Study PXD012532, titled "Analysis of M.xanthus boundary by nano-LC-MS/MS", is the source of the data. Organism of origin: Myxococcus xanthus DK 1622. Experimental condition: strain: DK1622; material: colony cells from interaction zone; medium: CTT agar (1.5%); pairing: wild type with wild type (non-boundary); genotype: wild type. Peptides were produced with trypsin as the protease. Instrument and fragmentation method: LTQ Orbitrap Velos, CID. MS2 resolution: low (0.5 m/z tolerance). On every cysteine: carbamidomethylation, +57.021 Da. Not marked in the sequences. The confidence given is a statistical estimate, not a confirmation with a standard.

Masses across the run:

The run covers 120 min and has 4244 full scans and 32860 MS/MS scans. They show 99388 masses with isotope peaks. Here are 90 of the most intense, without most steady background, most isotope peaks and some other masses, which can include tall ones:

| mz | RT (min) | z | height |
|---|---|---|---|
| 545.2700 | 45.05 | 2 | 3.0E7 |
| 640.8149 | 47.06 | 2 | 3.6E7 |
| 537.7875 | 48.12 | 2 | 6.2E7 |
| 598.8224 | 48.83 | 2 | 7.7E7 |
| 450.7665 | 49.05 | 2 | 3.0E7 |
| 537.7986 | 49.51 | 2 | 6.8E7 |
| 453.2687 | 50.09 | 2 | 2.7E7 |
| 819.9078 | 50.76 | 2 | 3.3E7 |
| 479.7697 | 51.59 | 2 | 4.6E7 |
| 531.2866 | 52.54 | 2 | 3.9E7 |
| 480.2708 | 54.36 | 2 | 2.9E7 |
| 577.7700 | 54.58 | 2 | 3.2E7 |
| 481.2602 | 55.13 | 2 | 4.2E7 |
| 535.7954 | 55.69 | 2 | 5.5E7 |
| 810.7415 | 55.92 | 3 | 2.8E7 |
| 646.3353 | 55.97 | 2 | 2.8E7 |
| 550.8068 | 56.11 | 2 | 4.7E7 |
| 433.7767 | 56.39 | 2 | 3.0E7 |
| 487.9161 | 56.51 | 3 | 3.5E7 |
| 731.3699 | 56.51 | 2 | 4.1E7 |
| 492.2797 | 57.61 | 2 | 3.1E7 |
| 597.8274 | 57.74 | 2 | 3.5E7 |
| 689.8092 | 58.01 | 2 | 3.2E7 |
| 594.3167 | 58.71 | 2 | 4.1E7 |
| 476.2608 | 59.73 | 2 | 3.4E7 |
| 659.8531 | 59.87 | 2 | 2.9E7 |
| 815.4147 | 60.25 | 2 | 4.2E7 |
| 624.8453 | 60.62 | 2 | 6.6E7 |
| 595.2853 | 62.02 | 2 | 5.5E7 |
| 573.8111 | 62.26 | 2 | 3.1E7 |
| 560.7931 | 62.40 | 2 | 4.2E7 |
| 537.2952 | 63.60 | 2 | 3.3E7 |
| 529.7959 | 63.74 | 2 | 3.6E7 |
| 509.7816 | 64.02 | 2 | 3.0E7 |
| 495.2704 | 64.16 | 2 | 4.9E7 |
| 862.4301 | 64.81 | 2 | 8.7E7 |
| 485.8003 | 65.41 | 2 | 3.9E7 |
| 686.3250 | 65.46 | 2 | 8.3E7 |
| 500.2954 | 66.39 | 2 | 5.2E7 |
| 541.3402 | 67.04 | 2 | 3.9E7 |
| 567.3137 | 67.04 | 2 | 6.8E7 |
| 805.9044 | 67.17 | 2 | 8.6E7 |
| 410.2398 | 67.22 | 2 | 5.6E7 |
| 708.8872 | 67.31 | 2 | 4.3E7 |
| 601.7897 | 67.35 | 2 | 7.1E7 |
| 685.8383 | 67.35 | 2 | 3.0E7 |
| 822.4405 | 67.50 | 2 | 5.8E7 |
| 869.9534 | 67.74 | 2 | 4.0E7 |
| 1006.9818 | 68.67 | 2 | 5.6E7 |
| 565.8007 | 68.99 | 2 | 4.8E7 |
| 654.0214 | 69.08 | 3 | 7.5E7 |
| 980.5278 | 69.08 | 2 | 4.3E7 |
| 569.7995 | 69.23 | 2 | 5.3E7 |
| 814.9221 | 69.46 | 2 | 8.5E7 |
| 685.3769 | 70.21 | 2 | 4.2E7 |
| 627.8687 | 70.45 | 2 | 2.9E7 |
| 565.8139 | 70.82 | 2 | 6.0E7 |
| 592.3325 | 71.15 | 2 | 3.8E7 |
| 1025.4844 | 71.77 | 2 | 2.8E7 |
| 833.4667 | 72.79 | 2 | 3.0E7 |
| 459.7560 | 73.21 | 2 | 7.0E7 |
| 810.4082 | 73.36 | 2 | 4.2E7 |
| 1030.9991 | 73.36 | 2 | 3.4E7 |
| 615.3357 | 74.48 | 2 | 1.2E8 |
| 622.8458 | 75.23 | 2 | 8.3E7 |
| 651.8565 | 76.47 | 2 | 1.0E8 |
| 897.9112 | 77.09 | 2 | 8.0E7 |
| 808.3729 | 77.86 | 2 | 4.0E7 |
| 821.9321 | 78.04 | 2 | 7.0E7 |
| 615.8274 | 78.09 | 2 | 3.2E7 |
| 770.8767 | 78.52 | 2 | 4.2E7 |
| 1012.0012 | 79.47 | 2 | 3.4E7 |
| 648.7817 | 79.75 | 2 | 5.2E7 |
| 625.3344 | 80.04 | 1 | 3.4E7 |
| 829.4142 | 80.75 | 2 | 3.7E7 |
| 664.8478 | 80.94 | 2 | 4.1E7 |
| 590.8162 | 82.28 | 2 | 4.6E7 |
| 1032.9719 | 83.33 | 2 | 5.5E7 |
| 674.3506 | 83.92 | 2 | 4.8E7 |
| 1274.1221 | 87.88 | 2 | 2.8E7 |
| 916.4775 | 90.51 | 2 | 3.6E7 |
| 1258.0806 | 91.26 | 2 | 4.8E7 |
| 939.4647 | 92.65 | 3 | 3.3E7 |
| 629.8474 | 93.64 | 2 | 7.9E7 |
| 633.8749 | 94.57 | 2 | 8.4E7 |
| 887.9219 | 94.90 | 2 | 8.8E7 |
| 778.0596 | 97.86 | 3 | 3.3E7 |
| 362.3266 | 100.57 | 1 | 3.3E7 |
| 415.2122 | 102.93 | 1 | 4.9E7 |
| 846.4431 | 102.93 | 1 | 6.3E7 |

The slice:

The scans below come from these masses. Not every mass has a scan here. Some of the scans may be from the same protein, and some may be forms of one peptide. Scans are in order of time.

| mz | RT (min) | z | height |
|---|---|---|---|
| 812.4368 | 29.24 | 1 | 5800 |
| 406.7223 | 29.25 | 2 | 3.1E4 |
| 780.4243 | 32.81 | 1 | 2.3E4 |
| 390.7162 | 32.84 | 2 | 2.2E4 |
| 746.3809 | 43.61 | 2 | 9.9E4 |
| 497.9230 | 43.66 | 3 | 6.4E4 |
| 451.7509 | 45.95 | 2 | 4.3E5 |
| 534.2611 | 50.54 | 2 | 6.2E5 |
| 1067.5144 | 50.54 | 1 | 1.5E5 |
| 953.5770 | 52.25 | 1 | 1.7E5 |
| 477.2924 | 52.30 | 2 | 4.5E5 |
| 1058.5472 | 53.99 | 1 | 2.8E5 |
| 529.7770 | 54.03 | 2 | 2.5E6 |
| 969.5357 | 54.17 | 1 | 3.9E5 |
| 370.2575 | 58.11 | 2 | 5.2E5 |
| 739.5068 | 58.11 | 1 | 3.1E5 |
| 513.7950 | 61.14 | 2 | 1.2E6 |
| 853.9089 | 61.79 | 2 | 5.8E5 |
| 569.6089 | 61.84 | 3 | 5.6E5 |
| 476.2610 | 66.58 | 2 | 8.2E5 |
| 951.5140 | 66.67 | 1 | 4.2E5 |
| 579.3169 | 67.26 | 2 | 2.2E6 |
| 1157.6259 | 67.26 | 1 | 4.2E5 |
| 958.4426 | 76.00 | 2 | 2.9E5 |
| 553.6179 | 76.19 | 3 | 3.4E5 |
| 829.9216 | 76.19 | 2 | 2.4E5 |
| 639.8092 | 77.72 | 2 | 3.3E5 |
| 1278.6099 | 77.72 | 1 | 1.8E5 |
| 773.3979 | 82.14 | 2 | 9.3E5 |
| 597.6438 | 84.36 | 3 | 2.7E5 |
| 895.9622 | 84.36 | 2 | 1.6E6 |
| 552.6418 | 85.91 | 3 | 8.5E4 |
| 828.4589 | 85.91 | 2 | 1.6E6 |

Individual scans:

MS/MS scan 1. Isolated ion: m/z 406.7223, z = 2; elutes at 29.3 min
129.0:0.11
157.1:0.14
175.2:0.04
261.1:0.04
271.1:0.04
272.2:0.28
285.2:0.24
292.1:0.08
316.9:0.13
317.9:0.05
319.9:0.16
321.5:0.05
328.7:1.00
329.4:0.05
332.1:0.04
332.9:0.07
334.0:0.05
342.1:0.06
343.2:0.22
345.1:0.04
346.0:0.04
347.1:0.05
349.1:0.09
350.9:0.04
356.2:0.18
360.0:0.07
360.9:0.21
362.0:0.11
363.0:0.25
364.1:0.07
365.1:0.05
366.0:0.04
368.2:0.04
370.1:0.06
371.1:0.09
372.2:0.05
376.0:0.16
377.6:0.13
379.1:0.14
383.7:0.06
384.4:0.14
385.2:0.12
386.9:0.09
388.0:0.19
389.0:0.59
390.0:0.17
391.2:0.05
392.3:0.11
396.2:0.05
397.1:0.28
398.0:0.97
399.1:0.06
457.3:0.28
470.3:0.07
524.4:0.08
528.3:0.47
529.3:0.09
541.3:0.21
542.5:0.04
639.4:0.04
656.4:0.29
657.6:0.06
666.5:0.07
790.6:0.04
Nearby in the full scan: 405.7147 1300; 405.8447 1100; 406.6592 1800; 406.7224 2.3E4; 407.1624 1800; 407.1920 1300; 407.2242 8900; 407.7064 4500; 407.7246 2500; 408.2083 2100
Annotation: 175.2 is y(1) +R, 272.2 is y(2) +P, 343.2 is y(3) +A, 457.3 is y(4) +N, 528.3 is y(5) +A, 656.4 is y(6) +Q, 328.7 is y(6)^2, 157.1 is b(2) +GV, 285.2 is b(3) +Q, 356.2 is b(4) +A, 470.3 is b(5) +N, 541.3 is b(6) +A, 639.4 is y(6)-17, 129.0 is a(2), 398.0 is precursor-18^2, 529.3 is y(5)+i, 657.6 is y(6)+i
Possible identities:
- GVQANAPR [99%]
From: Iron ABC transporter, periplasmic iron-binding protein (MXAN_0770, Q1DE87)

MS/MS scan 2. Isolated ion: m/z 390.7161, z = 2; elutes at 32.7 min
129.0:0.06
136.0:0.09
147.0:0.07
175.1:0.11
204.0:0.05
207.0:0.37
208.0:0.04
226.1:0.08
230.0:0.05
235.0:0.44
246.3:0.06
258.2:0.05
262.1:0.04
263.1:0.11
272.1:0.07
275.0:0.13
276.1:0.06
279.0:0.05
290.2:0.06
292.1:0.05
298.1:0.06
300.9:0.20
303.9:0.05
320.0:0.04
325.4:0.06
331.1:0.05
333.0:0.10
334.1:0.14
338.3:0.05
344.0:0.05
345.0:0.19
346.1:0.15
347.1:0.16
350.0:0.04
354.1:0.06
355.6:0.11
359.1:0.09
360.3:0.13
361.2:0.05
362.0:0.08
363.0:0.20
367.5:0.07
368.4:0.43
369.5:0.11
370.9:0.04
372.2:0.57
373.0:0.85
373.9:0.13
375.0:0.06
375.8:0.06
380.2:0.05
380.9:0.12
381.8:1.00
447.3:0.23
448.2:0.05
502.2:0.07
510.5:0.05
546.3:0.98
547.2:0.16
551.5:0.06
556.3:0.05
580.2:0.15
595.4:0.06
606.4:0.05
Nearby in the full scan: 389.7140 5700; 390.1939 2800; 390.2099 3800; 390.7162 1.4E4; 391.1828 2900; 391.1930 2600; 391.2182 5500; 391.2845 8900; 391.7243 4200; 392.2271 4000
Annotation: 147.0 is y(1) +K, 275.0 is y(3) +GA, 346.1 is y(4) +A, 447.3 is y(5) +T, 546.3 is y(6) +V, 235.0 is b(2) +AY, 334.1 is b(3) +V, 129.0 is y(1)-18, 207.0 is a(2), 381.8 is precursor-18^2, 136.0 is imm Y, 448.2 is y(5)+i, 547.2 is y(6)+i
Possible identities:
- AYVTAGAK [98%]
From: Lipoprotein (MXAN_2423, Q1D9N0)

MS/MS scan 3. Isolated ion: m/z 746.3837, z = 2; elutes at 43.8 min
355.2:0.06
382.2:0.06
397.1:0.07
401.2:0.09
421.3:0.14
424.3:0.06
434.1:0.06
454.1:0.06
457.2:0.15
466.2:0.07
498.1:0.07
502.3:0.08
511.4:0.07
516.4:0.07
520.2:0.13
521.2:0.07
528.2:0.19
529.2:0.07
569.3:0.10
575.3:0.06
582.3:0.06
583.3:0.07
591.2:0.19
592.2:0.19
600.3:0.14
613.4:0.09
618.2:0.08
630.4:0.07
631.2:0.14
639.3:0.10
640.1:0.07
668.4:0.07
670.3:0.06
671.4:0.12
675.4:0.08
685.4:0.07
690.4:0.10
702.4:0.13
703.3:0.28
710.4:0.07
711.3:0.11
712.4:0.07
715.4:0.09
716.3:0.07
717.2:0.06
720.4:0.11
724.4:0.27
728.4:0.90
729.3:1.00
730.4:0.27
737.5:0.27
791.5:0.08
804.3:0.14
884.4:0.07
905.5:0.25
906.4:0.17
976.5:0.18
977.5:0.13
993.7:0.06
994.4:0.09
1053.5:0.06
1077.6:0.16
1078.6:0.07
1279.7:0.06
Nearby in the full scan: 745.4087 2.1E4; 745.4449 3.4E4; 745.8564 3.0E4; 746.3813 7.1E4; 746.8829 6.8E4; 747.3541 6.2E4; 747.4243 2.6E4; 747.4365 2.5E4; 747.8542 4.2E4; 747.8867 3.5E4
Annotation: 421.3 is y(4), 520.2 is y(5) +V, 591.2 is y(6) +A, 690.4 is y(7) +V, 804.3 is y(8) +N, 905.5 is y(9) +T, 976.5 is y(10) +A, 1077.6 is y(11) +T, 639.3 is y(13)^2 +EA, 516.4 is b(5), 1279.7 is b(13), 502.3 is y(5)-18, 397.1 is b(4)-18, 569.3 is b(6)-18, 670.3 is b(7)-18, 884.4 is b(9)-17, 1053.5 is b(11)-18, 737.5 is precursor-18^2, 906.4 is y(9)+i, 977.5 is y(10)+i, 1078.6 is y(11)+i
Possible identities:
- LTEATATNVAVAHGH [99%]
From: Lipoprotein (MXAN_2423, Q1D9N0)

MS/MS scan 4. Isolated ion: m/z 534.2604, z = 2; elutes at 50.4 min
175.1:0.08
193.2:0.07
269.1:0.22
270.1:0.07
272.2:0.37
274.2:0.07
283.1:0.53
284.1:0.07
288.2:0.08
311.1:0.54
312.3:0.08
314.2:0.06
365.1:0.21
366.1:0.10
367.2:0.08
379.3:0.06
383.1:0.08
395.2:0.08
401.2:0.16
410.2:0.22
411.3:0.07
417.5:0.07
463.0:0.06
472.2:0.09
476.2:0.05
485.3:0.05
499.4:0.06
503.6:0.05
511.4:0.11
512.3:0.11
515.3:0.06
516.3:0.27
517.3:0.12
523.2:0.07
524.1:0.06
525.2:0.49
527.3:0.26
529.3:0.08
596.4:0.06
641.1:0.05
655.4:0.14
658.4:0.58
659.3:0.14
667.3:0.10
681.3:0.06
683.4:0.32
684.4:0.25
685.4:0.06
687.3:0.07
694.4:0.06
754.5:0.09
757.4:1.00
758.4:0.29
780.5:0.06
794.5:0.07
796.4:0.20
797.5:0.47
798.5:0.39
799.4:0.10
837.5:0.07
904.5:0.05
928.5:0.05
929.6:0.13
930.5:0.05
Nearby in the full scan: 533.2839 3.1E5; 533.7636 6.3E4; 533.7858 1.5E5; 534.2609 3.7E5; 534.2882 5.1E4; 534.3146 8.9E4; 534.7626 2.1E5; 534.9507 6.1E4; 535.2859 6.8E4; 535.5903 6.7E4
Annotation: 175.1 is y(1) +R, 272.2 is y(2) +P, 401.2 is y(3) +E, 472.2 is y(4) +A, 529.3 is y(5) +G, 658.4 is y(6) +E, 757.4 is y(7) +V, 379.3 is y(7)^2, 904.5 is y(8) +F, 311.1 is b(2) +YF, 410.2 is b(3) +V, 596.4 is b(5) +EG, 667.3 is b(6) +A, 796.4 is b(7) +E, 383.1 is y(3)-18, 283.1 is a(2), 525.2 is precursor-18^2, 411.3 is b(3)+i, 659.3 is y(6)+i, 758.4 is y(7)+i
Possible identities:
- YFVEGAEPR [99%]
From: Lipoprotein (MXAN_2423, Q1D9N0)

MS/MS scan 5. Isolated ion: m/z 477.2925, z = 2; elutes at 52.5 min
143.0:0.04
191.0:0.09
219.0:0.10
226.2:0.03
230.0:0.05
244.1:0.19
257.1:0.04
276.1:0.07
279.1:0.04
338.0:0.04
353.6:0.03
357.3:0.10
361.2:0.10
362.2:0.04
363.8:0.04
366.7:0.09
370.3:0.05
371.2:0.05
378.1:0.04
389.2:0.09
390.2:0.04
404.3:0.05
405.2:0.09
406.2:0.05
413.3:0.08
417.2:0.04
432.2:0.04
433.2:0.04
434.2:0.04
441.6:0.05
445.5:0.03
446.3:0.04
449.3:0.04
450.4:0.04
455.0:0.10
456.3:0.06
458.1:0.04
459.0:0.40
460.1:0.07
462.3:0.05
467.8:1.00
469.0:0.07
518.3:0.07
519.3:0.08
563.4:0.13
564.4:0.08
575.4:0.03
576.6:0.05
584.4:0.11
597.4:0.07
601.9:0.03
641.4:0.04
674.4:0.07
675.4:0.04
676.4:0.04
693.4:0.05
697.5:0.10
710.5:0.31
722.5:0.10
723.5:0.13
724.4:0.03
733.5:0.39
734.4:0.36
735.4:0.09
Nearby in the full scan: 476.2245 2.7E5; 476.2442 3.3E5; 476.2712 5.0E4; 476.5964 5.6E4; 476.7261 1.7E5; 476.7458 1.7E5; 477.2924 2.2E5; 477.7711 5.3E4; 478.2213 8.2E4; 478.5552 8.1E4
Annotation: 244.1 is y(2) +PK, 357.3 is y(3) +L, 456.3 is y(4) +V, 584.4 is y(5) +Q, 697.5 is y(6) +L, 257.1 is b(3) +AGQ, 370.3 is b(4) +L, 597.4 is b(6) +QV, 710.5 is b(7) +L, 226.2 is y(2)-18, 693.4 is b(7)-17, 467.8 is precursor-18^2
Possible identities:
- AGQLQVLPK [99%]
From: Iron ABC transporter, periplasmic iron-binding protein (MXAN_0770, Q1DE87)

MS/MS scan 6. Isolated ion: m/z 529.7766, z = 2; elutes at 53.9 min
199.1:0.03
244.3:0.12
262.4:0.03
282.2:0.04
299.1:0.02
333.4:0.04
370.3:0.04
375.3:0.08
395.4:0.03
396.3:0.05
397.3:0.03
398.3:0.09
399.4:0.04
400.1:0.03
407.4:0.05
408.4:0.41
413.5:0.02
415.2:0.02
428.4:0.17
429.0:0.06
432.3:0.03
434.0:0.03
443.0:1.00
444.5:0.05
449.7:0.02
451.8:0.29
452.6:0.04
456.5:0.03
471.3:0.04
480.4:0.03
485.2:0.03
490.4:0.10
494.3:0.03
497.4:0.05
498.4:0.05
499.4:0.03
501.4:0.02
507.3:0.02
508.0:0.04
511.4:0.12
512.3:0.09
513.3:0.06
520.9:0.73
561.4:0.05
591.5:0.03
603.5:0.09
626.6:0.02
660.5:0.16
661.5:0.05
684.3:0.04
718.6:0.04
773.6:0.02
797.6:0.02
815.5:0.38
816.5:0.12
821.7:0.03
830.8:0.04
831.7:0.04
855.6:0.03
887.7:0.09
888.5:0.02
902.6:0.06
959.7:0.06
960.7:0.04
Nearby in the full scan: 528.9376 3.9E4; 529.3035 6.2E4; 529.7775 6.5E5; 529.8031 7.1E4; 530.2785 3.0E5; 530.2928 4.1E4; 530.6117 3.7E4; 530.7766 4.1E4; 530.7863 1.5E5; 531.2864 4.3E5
Annotation: 262.4 is y(2) +SR, 375.3 is y(3) +L, 490.4 is y(4) +D, 603.5 is y(5) +L, 815.5 is y(7) +PD, 408.4 is y(7)^2, 902.6 is y(8) +S, 451.8 is y(8)^2, 959.7 is y(9) +G, 480.4 is y(9)^2, 244.3 is b(3) +VGS, 456.5 is b(5) +PD, 443.0 is y(8)-18^2, 428.4 is a(5), 520.9 is precursor-18^2, 816.5 is y(7)+i, 960.7 is y(9)+i
Possible identities:
- VGSPDLDLSR [99%]
From: Iron ABC transporter, periplasmic iron-binding protein (MXAN_0770, Q1DE87)

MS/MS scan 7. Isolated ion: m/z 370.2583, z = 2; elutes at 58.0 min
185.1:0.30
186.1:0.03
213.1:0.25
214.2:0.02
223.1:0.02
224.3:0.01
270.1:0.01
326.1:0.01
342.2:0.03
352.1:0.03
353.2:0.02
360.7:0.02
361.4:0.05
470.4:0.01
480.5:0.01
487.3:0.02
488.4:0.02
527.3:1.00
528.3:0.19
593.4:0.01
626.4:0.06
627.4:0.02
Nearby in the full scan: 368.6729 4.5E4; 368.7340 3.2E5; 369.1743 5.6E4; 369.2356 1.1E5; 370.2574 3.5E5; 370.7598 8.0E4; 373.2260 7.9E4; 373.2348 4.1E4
Annotation: 527.3 is y(5), 626.4 is y(6) +V, 213.1 is b(2) +LV, 593.4 is b(6), 185.1 is a(2), 361.4 is precursor-18^2, 528.3 is y(5)+i, 627.4 is y(6)+i
Possible identities:
- LVGPLLK [95%]
From: Iron ABC transporter, periplasmic iron-binding protein (MXAN_0770, Q1DE87)

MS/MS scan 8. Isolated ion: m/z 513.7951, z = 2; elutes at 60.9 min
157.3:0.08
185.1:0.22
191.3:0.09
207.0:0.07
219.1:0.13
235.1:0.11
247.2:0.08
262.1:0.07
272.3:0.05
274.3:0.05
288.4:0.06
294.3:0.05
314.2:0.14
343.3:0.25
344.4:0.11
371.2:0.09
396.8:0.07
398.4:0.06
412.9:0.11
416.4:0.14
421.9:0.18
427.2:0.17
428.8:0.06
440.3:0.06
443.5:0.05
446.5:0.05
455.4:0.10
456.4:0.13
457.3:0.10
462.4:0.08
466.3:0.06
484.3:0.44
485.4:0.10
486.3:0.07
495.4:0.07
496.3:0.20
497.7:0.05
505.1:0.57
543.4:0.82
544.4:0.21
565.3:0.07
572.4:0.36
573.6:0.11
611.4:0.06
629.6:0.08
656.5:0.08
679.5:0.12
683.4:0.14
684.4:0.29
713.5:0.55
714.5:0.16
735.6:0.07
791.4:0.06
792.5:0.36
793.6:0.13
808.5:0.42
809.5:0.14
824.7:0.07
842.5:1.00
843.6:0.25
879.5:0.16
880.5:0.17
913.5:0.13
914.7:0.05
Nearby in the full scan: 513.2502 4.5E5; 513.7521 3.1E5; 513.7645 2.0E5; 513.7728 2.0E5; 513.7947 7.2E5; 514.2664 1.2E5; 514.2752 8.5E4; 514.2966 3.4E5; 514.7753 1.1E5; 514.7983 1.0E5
Annotation: 262.1 is y(2) +DK, 446.5 is y(4) +AL, 543.4 is y(5) +P, 272.3 is y(5)^2, 656.5 is y(6) +L, 713.5 is y(7) +G, 842.5 is y(8) +E, 421.9 is y(8)^2, 913.5 is y(9) +A, 185.1 is b(2) +LA, 314.2 is b(3) +E, 371.2 is b(4) +G, 484.3 is b(5) +L, 880.5 is b(9), 466.3 is b(5)-18, 157.3 is a(2), 343.3 is a(4), 505.1 is precursor-18^2, 485.4 is b(5)+i, 544.4 is y(5)+i, 714.5 is y(7)+i, 843.6 is y(8)+i, 914.7 is y(9)+i
Possible identities:
- LAEGLPALDK [99%]
From: Iron ABC transporter, periplasmic iron-binding protein (MXAN_0770, Q1DE87)

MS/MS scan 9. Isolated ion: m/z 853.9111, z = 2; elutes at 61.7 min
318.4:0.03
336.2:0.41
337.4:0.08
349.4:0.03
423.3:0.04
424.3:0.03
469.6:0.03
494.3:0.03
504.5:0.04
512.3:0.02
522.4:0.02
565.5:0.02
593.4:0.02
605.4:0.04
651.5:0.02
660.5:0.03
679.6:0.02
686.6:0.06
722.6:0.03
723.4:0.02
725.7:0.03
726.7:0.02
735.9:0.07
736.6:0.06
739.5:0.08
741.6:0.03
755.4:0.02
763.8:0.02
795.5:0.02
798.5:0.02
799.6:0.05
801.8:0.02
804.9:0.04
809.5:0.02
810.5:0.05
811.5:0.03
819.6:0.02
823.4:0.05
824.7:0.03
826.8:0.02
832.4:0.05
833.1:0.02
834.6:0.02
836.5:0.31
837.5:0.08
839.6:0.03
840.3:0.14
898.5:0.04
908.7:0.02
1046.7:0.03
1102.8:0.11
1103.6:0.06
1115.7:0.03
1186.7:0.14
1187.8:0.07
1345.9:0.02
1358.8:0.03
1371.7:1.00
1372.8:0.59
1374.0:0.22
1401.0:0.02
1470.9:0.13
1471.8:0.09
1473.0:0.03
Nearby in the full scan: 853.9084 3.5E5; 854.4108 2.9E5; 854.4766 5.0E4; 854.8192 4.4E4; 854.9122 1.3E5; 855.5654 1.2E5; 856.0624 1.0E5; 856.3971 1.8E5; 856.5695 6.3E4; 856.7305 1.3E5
Annotation: 349.4 is y(3) +SSR, 565.5 is y(5) +TD, 799.6 is y(7) +YA, 898.5 is y(8) +V, 1102.8 is y(10) +GF, 1371.7 is y(13) +PGD, 686.6 is y(13)^2, 1470.9 is y(14) +V, 336.2 is b(3) +VHV, 605.4 is b(6) +PGD, 809.5 is b(8) +GF, 908.7 is b(9) +V, 1358.8 is b(13), 318.4 is b(3)-18, 1103.6 is y(10)+i, 1372.8 is y(13)+i, 1471.8 is y(14)+i
Possible identities:
- VHVPGDGFVYATDSSR [99%]
From: Lipoprotein (MXAN_2423, Q1D9N0)

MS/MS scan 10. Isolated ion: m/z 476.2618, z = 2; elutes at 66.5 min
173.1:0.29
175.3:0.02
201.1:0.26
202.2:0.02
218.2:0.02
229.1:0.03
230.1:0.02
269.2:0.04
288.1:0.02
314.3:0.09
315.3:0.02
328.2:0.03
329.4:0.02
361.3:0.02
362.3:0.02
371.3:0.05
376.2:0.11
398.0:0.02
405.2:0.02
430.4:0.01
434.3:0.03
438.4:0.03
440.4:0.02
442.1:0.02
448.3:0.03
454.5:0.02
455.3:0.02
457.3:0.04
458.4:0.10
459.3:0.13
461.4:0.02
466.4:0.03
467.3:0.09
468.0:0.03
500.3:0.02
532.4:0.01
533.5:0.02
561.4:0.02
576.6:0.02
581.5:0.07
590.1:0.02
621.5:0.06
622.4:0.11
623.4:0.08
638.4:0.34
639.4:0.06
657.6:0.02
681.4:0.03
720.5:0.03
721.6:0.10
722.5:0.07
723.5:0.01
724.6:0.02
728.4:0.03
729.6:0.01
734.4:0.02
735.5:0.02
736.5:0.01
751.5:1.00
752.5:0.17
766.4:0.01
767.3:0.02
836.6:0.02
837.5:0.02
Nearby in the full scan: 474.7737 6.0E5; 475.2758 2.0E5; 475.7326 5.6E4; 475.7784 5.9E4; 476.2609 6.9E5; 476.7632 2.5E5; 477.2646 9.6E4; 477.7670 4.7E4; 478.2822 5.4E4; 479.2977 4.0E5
Annotation: 218.2 is y(2) +AK, 434.3 is y(4) +TD, 638.4 is y(6) +GF, 751.5 is y(7) +L, 376.2 is y(7)^2, 201.1 is b(2) +SI, 314.3 is b(3) +L, 371.3 is b(4) +G, 173.1 is a(2), 467.3 is precursor-18^2, 639.4 is y(6)+i, 752.5 is y(7)+i
Possible identities:
- SILGFTDAK [99%]
From: Iron ABC transporter, periplasmic iron-binding protein (MXAN_0770, Q1DE87)

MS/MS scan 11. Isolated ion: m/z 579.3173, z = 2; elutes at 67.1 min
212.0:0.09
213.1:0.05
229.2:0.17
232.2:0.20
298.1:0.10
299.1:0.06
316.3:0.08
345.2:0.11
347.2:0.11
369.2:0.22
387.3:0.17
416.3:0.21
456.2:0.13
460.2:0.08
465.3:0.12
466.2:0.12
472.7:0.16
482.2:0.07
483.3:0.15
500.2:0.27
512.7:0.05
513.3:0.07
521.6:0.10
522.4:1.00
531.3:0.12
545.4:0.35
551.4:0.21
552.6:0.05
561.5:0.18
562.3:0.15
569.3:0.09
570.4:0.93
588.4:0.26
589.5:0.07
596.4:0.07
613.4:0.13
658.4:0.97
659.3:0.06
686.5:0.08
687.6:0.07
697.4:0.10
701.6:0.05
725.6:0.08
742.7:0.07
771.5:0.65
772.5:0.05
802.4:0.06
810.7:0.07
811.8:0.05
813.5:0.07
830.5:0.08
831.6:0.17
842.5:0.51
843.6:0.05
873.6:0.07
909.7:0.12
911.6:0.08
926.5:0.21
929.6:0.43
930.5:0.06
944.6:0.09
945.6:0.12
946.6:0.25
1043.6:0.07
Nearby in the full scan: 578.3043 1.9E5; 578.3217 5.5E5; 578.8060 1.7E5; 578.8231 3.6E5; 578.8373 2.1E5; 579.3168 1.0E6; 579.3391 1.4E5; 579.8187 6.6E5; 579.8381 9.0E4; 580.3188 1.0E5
Annotation: 232.2 is y(2) +GR, 345.2 is y(3) +L, 416.3 is y(4) +A, 545.4 is y(5) +E, 658.4 is y(6) +I, 771.5 is y(7) +I, 842.5 is y(8) +A, 929.6 is y(9) +S, 465.3 is y(9)^2, 1043.6 is y(10) +N, 522.4 is y(10)^2, 229.2 is b(2) +NN, 316.3 is b(3) +S, 387.3 is b(4) +A, 500.2 is b(5) +I, 613.4 is b(6) +I, 813.5 is b(8) +EA, 926.5 is b(9) +L, 911.6 is y(9)-18, 513.3 is y(10)-18^2, 212.0 is b(2)-17, 298.1 is b(3)-18, 369.2 is b(4)-18, 482.2 is b(5)-18, 483.3 is b(5)-17, 596.4 is b(6)-17, 570.4 is precursor-18^2, 659.3 is y(6)+i, 772.5 is y(7)+i, 843.6 is y(8)+i, 930.5 is y(9)+i
Possible identities:
- NNSAIIEALGR [99%]
From: Iron ABC transporter, periplasmic iron-binding protein (MXAN_0770, Q1DE87)

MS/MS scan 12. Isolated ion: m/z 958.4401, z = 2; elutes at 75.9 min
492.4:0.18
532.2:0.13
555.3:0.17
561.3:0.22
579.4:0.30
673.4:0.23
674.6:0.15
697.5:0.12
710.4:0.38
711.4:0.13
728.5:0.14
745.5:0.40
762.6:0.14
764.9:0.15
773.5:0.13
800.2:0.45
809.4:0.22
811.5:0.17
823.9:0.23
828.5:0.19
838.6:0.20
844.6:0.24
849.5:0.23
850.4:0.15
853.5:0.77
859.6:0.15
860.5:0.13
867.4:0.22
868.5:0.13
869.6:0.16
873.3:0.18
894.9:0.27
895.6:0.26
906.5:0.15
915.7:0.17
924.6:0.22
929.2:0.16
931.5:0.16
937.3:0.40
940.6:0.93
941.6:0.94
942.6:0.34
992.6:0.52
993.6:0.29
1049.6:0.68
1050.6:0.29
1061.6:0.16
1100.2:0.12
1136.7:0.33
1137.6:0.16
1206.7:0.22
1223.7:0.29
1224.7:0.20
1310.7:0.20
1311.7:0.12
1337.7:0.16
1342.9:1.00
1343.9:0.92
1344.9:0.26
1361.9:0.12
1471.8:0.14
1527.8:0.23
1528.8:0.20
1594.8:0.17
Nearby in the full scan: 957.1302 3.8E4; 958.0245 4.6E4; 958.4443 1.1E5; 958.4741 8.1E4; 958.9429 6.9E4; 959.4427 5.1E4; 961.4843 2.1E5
Annotation: 492.4 is y(4), 579.4 is y(5) +S, 710.4 is y(6) +M, 838.6 is y(7) +Q, 895.6 is y(8) +G, 992.6 is y(9) +P, 1049.6 is y(10) +G, 1136.7 is y(11) +S, 1223.7 is y(12) +S, 1310.7 is y(13) +S, 1527.8 is y(15) +GC, 800.2 is y(16)^2 +A, 867.4 is b(9), 924.6 is b(10) +G, 1206.7 is b(13) +PGQ, 1337.7 is b(14) +M, 1594.8 is b(17) +SGI, 906.5 is b(10)-18, 849.5 is y(17)^2 or b(9)-18, 711.4 is y(6)+i, 868.5 is b(9)+i, 993.6 is y(9)+i, 1050.6 is y(10)+i, 1137.6 is y(11)+i, 1224.7 is y(12)+i, 1311.7 is y(13)+i, 1528.8 is y(15)+i
Possible identities:
- FAVAGCSSSGPGQMSGIFR [99%]
From: Lipoprotein (MXAN_2423, Q1D9N0)

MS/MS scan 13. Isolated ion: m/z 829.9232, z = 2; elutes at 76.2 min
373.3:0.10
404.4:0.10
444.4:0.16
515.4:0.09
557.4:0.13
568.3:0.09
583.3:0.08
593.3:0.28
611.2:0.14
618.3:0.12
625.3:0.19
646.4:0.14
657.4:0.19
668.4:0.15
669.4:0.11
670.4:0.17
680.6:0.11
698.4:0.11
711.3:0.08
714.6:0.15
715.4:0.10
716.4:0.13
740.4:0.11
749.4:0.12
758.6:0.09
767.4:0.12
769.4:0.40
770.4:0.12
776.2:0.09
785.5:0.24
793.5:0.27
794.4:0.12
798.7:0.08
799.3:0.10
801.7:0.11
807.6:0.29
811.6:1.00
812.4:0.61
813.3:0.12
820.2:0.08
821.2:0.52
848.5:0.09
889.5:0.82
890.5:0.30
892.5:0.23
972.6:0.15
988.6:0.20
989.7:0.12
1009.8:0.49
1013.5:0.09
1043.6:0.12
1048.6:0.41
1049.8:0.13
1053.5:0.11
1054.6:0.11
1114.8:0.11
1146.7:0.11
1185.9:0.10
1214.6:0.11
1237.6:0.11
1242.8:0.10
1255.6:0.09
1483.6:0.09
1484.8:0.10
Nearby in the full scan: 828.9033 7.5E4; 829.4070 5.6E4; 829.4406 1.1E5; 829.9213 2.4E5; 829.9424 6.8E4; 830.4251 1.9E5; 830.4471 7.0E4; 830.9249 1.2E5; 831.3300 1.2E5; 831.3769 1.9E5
Annotation: 404.4 is y(4), 646.4 is y(6) +LE, 793.5 is y(7) +F, 892.5 is y(8) +V, 1048.6 is y(10) +GV, 1242.8 is y(12) +GH, 611.2 is b(6), 668.4 is b(7) +G, 767.4 is b(8) +V, 1013.5 is b(10) +VF, 1255.6 is b(12) +LE, 515.4 is y(5)-18, 593.3 is b(6)-18, 749.4 is b(8)-18, 848.5 is b(9)-18, 1237.6 is b(12)-18, 583.3 is a(6), 821.2 is precursor-18^2, 794.4 is y(7)+i, 1049.8 is y(10)+i
Possible identities:
- ETDAGHGVVFLEGLSK [99%]
From: Lipoprotein (MXAN_2423, Q1D9N0)

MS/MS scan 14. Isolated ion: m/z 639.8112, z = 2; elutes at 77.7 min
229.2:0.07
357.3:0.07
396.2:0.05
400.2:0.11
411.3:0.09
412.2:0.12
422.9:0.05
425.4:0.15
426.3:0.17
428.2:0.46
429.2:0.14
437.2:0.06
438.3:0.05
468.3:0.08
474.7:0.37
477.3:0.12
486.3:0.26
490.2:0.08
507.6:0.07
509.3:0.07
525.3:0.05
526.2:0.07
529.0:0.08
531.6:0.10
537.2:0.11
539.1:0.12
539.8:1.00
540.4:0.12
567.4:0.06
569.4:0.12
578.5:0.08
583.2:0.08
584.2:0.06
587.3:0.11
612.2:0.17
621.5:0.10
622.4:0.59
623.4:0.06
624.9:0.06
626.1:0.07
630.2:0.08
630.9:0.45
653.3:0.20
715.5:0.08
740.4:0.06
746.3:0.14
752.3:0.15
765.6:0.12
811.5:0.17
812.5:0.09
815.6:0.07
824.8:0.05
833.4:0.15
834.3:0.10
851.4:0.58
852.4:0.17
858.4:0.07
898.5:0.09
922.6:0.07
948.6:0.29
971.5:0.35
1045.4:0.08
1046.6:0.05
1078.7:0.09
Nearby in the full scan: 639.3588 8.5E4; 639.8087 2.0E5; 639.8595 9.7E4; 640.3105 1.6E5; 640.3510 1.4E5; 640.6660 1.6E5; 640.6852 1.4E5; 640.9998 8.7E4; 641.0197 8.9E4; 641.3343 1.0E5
Annotation: 468.3 is y(4), 653.3 is y(6) +NA, 851.4 is y(8) +PT, 357.3 is b(3) +LGW, 428.2 is b(4) +A, 525.3 is b(5) +P, 740.4 is b(7) +TN, 811.5 is b(8) +A, 898.5 is b(9) +S, 1045.4 is b(10) +F, 833.4 is y(8)-18, 400.2 is a(4), 630.9 is precursor-18^2, 429.2 is b(4)+i, 812.5 is b(8)+i, 852.4 is y(8)+i, 1046.6 is b(10)+i
Possible identities:
- LGWAPTNASFQS [99%]
From: Iron ABC transporter, periplasmic iron-binding protein (MXAN_0770, Q1DE87)

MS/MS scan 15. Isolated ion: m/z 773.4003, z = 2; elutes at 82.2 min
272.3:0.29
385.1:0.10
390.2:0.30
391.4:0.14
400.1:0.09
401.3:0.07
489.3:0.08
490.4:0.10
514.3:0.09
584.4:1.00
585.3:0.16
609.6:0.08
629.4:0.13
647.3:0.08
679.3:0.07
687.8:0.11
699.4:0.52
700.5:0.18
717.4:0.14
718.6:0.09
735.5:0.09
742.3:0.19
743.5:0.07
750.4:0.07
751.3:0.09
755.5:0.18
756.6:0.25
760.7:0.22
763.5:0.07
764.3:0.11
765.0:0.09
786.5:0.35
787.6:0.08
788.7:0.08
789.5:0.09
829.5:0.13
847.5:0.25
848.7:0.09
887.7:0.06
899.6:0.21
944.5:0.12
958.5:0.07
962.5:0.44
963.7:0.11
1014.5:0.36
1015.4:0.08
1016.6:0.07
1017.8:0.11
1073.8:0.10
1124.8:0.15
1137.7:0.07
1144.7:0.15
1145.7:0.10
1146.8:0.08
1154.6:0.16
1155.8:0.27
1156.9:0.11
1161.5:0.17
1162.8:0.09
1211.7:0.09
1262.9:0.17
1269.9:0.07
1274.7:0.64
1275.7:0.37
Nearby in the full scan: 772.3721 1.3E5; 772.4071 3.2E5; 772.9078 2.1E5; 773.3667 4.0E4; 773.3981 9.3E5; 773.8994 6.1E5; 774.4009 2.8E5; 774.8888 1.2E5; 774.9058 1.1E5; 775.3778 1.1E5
Annotation: 272.3 is y(2) +PR, 400.1 is y(3) +Q, 584.4 is y(5) +PS, 699.4 is y(6) +D, 786.5 is y(7) +S, 899.6 is y(8) +L, 1014.5 is y(9) +D, 1161.5 is y(10) +F, 647.3 is b(6), 847.5 is b(8) +LS, 962.5 is b(9) +D, 1274.7 is b(12) +PSQ, 679.3 is y(12)-18^2, 514.3 is b(5)-18, 629.4 is b(6)-18, 829.5 is b(8)-18, 944.5 is b(9)-18, 764.3 is precursor-18^2, 585.3 is y(5)+i, 700.5 is y(6)+i, 787.6 is y(7)+i, 963.7 is b(9)+i, 1015.4 is y(9)+i, 1275.7 is b(12)+i
Possible identities:
- GLITFDLSDPSQPR [99%]
From: Lipoprotein (MXAN_2423, Q1D9N0)

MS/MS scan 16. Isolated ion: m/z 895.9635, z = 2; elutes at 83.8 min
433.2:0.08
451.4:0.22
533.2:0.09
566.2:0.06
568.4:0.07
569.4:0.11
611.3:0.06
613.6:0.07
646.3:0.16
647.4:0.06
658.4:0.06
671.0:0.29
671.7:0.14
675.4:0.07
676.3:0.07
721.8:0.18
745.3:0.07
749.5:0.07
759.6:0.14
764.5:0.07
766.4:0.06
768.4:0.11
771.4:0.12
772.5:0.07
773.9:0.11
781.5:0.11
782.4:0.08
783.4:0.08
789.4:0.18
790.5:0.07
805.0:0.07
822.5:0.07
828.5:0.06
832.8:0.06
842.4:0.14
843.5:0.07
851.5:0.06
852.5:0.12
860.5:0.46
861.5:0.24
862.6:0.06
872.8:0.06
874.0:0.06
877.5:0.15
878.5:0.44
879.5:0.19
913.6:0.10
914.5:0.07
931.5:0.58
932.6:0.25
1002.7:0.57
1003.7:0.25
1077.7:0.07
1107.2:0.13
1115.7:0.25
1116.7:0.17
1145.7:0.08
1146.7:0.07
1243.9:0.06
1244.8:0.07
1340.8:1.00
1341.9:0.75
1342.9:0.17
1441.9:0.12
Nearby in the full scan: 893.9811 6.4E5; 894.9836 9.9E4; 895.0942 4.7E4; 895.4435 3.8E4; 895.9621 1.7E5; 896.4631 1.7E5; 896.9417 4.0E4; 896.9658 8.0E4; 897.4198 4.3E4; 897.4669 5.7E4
Annotation: 533.2 is y(5), 646.3 is y(6) +L, 759.6 is y(7) +L, 1002.7 is y(10) +AAT, 1115.7 is y(11) +L, 1243.9 is y(12) +Q, 1340.8 is y(13) +P, 671.0 is y(13)^2, 1441.9 is y(14) +T, 721.8 is y(14)^2, 451.4 is b(4), 789.4 is b(7) +PQL, 1145.7 is b(11), 433.2 is b(4)-18, 658.4 is b(6)-18, 771.4 is b(7)-18, 842.4 is b(8)-18 or y(8)-18, 860.5 is y(8) or b(8), 913.6 is b(9)-18 or y(9)-18, 931.5 is y(9) or b(9), 647.4 is y(6)+i, 790.5 is b(7)+i, 1003.7 is y(10)+i, 1116.7 is y(11)+i, 1146.7 is b(11)+i, 1341.9 is y(13)+i
Possible identities:
- YGETPQLAATLLEEGAK [99%]
From: Iron ABC transporter, periplasmic iron-binding protein (MXAN_0770, Q1DE87)

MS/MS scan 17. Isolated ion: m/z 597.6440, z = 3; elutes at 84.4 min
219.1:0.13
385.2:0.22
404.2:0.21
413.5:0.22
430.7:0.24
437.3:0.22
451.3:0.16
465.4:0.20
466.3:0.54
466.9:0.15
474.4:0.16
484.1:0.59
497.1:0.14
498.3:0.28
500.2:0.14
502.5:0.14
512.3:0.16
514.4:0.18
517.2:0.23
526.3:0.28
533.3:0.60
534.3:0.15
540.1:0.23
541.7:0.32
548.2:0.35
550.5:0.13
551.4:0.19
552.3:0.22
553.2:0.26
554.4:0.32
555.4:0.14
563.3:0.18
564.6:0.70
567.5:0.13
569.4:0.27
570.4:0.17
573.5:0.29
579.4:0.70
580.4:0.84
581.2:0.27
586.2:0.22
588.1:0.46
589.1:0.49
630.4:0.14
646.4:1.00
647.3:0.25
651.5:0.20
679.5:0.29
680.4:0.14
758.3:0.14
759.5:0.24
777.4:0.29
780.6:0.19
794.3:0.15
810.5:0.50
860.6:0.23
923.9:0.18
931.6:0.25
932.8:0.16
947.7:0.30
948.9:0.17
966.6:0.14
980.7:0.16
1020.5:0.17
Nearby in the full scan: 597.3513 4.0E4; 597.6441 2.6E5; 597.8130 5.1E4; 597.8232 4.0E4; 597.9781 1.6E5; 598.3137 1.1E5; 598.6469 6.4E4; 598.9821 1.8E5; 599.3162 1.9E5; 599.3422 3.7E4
The same neutral mass as scan 16, at another charge. The peaks in common include scan 16's b(4), y(5), y(6) and y(7).
Annotation: 404.2 is y(4), 533.3 is y(5) +E, 646.4 is y(6) +L, 759.5 is y(7) +L, 451.3 is b(4), 548.2 is b(5) +P, 573.5 is b(11)^2, 564.6 is b(11)-18^2, 430.7 is y(8)^2 or b(8)^2, 466.3 is y(9)^2 or b(9)^2, 860.6 is y(8) or b(8), 931.6 is y(9) or b(9), 534.3 is y(5)+i, 647.3 is y(6)+i
Possible identities:
- YGETPQLAATLLEEGAK [99%]
From: Iron ABC transporter, periplasmic iron-binding protein (MXAN_0770, Q1DE87)

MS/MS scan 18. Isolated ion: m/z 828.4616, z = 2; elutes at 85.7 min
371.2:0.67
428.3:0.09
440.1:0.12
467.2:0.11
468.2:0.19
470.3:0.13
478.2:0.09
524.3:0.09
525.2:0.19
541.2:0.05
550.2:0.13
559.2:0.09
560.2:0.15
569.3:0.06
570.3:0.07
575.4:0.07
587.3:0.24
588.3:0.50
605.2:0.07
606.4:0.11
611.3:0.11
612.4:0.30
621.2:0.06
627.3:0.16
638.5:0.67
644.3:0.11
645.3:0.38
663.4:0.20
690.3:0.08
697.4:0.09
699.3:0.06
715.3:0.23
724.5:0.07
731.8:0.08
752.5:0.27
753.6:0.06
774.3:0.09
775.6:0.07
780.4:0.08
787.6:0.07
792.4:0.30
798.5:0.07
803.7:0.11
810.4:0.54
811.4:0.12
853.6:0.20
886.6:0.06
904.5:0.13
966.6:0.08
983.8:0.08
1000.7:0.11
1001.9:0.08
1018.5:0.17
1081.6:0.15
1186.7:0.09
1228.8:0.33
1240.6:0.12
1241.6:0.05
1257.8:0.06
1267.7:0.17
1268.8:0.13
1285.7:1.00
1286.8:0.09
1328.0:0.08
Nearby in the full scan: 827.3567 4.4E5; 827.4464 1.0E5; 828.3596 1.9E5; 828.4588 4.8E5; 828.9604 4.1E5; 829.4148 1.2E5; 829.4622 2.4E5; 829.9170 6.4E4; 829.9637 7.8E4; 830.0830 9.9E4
Annotation: 371.2 is y(3) +PVR, 470.3 is y(4) +V, 638.5 is y(6) +PA, 752.5 is y(7) +N, 853.6 is y(8) +T, 966.6 is y(9) +I, 1081.6 is y(10) +D, 1228.8 is y(11) +F, 428.3 is b(5), 575.4 is b(6) +F, 690.3 is b(7) +D, 904.5 is b(9) +IT, 1018.5 is b(10) +N, 1186.7 is b(12) +PA, 1285.7 is b(13) +V, 524.3 is y(5)-17, 886.6 is b(9)-18, 1267.7 is b(13)-18, 1257.8 is a(13), 753.6 is y(7)+i, 1268.8 is b(13)-18+i, 1286.8 is b(13)+i
Possible identities:
- SGIAVFDITNPAVPVR [99%]
From: Lipoprotein (MXAN_2423, Q1D9N0)

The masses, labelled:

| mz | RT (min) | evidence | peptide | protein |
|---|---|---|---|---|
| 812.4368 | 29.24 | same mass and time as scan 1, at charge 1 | GVQANAPR | Iron ABC transporter, periplasmic iron-binding protein (Q1DE87) |
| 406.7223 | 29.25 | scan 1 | GVQANAPR | Iron ABC transporter, periplasmic iron-binding protein (Q1DE87) |
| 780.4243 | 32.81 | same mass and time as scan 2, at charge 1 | AYVTAGAK | Lipoprotein (Q1D9N0) |
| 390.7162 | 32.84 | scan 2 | AYVTAGAK | Lipoprotein (Q1D9N0) |
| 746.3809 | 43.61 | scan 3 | LTEATATNVAVAHGH | Lipoprotein (Q1D9N0) |
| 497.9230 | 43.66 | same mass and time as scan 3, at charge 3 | LTEATATNVAVAHGH | Lipoprotein (Q1D9N0) |
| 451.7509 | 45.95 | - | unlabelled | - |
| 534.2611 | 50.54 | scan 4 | YFVEGAEPR | Lipoprotein (Q1D9N0) |
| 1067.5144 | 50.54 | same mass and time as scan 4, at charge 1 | YFVEGAEPR | Lipoprotein (Q1D9N0) |
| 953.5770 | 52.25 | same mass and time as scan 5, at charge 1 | AGQLQVLPK | Iron ABC transporter, periplasmic iron-binding protein (Q1DE87) |
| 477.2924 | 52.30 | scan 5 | AGQLQVLPK | Iron ABC transporter, periplasmic iron-binding protein (Q1DE87) |
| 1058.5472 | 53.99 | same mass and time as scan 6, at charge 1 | VGSPDLDLSR | Iron ABC transporter, periplasmic iron-binding protein (Q1DE87) |
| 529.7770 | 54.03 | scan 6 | VGSPDLDLSR | Iron ABC transporter, periplasmic iron-binding protein (Q1DE87) |
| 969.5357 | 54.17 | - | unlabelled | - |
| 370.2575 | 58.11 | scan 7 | LVGPLLK | Iron ABC transporter, periplasmic iron-binding protein (Q1DE87) |
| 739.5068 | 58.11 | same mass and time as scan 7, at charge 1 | LVGPLLK | Iron ABC transporter, periplasmic iron-binding protein (Q1DE87) |
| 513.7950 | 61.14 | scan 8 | LAEGLPALDK | Iron ABC transporter, periplasmic iron-binding protein (Q1DE87) |
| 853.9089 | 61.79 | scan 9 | VHVPGDGFVYATDSSR | Lipoprotein (Q1D9N0) |
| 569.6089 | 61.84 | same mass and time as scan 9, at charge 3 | VHVPGDGFVYATDSSR | Lipoprotein (Q1D9N0) |
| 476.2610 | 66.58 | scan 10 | SILGFTDAK | Iron ABC transporter, periplasmic iron-binding protein (Q1DE87) |
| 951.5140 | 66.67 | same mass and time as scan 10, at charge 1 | SILGFTDAK | Iron ABC transporter, periplasmic iron-binding protein (Q1DE87) |
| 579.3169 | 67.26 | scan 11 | NNSAIIEALGR | Iron ABC transporter, periplasmic iron-binding protein (Q1DE87) |
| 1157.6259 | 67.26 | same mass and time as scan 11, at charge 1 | NNSAIIEALGR | Iron ABC transporter, periplasmic iron-binding protein (Q1DE87) |
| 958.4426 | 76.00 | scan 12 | FAVAGCSSSGPGQMSGIFR | Lipoprotein (Q1D9N0) |
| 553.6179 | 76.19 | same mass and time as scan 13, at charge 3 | ETDAGHGVVFLEGLSK | Lipoprotein (Q1D9N0) |
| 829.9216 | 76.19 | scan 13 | ETDAGHGVVFLEGLSK | Lipoprotein (Q1D9N0) |
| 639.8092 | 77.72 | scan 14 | LGWAPTNASFQS | Iron ABC transporter, periplasmic iron-binding protein (Q1DE87) |
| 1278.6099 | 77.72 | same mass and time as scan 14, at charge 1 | LGWAPTNASFQS | Iron ABC transporter, periplasmic iron-binding protein (Q1DE87) |
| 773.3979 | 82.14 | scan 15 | GLITFDLSDPSQPR | Lipoprotein (Q1D9N0) |
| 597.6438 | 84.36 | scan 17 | YGETPQLAATLLEEGAK | Iron ABC transporter, periplasmic iron-binding protein (Q1DE87) |
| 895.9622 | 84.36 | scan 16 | YGETPQLAATLLEEGAK | Iron ABC transporter, periplasmic iron-binding protein (Q1DE87) |
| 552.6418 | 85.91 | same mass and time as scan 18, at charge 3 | SGIAVFDITNPAVPVR | Lipoprotein (Q1D9N0) |
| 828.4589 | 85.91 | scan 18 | SGIAVFDITNPAVPVR | Lipoprotein (Q1D9N0) |

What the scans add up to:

- Scans 1, 5, 6, 7, 8, 10, 11, 14, 16 and 17: 9 peptides of Iron ABC transporter, periplasmic iron-binding protein (MXAN_0770, Q1DE87). These scans cover residues 33-39, 53-69, 89-97, 139-147, 152-163, 183-190, 194-204 and 291-310 of its 327 residues.
- Scans 2, 3, 4, 9, 12, 13, 15 and 18: 8 peptides of Lipoprotein (MXAN_2423, Q1D9N0). These scans cover residues 116-134, 172-208, 237-252, 301-309 and 446-477 of its 487 residues.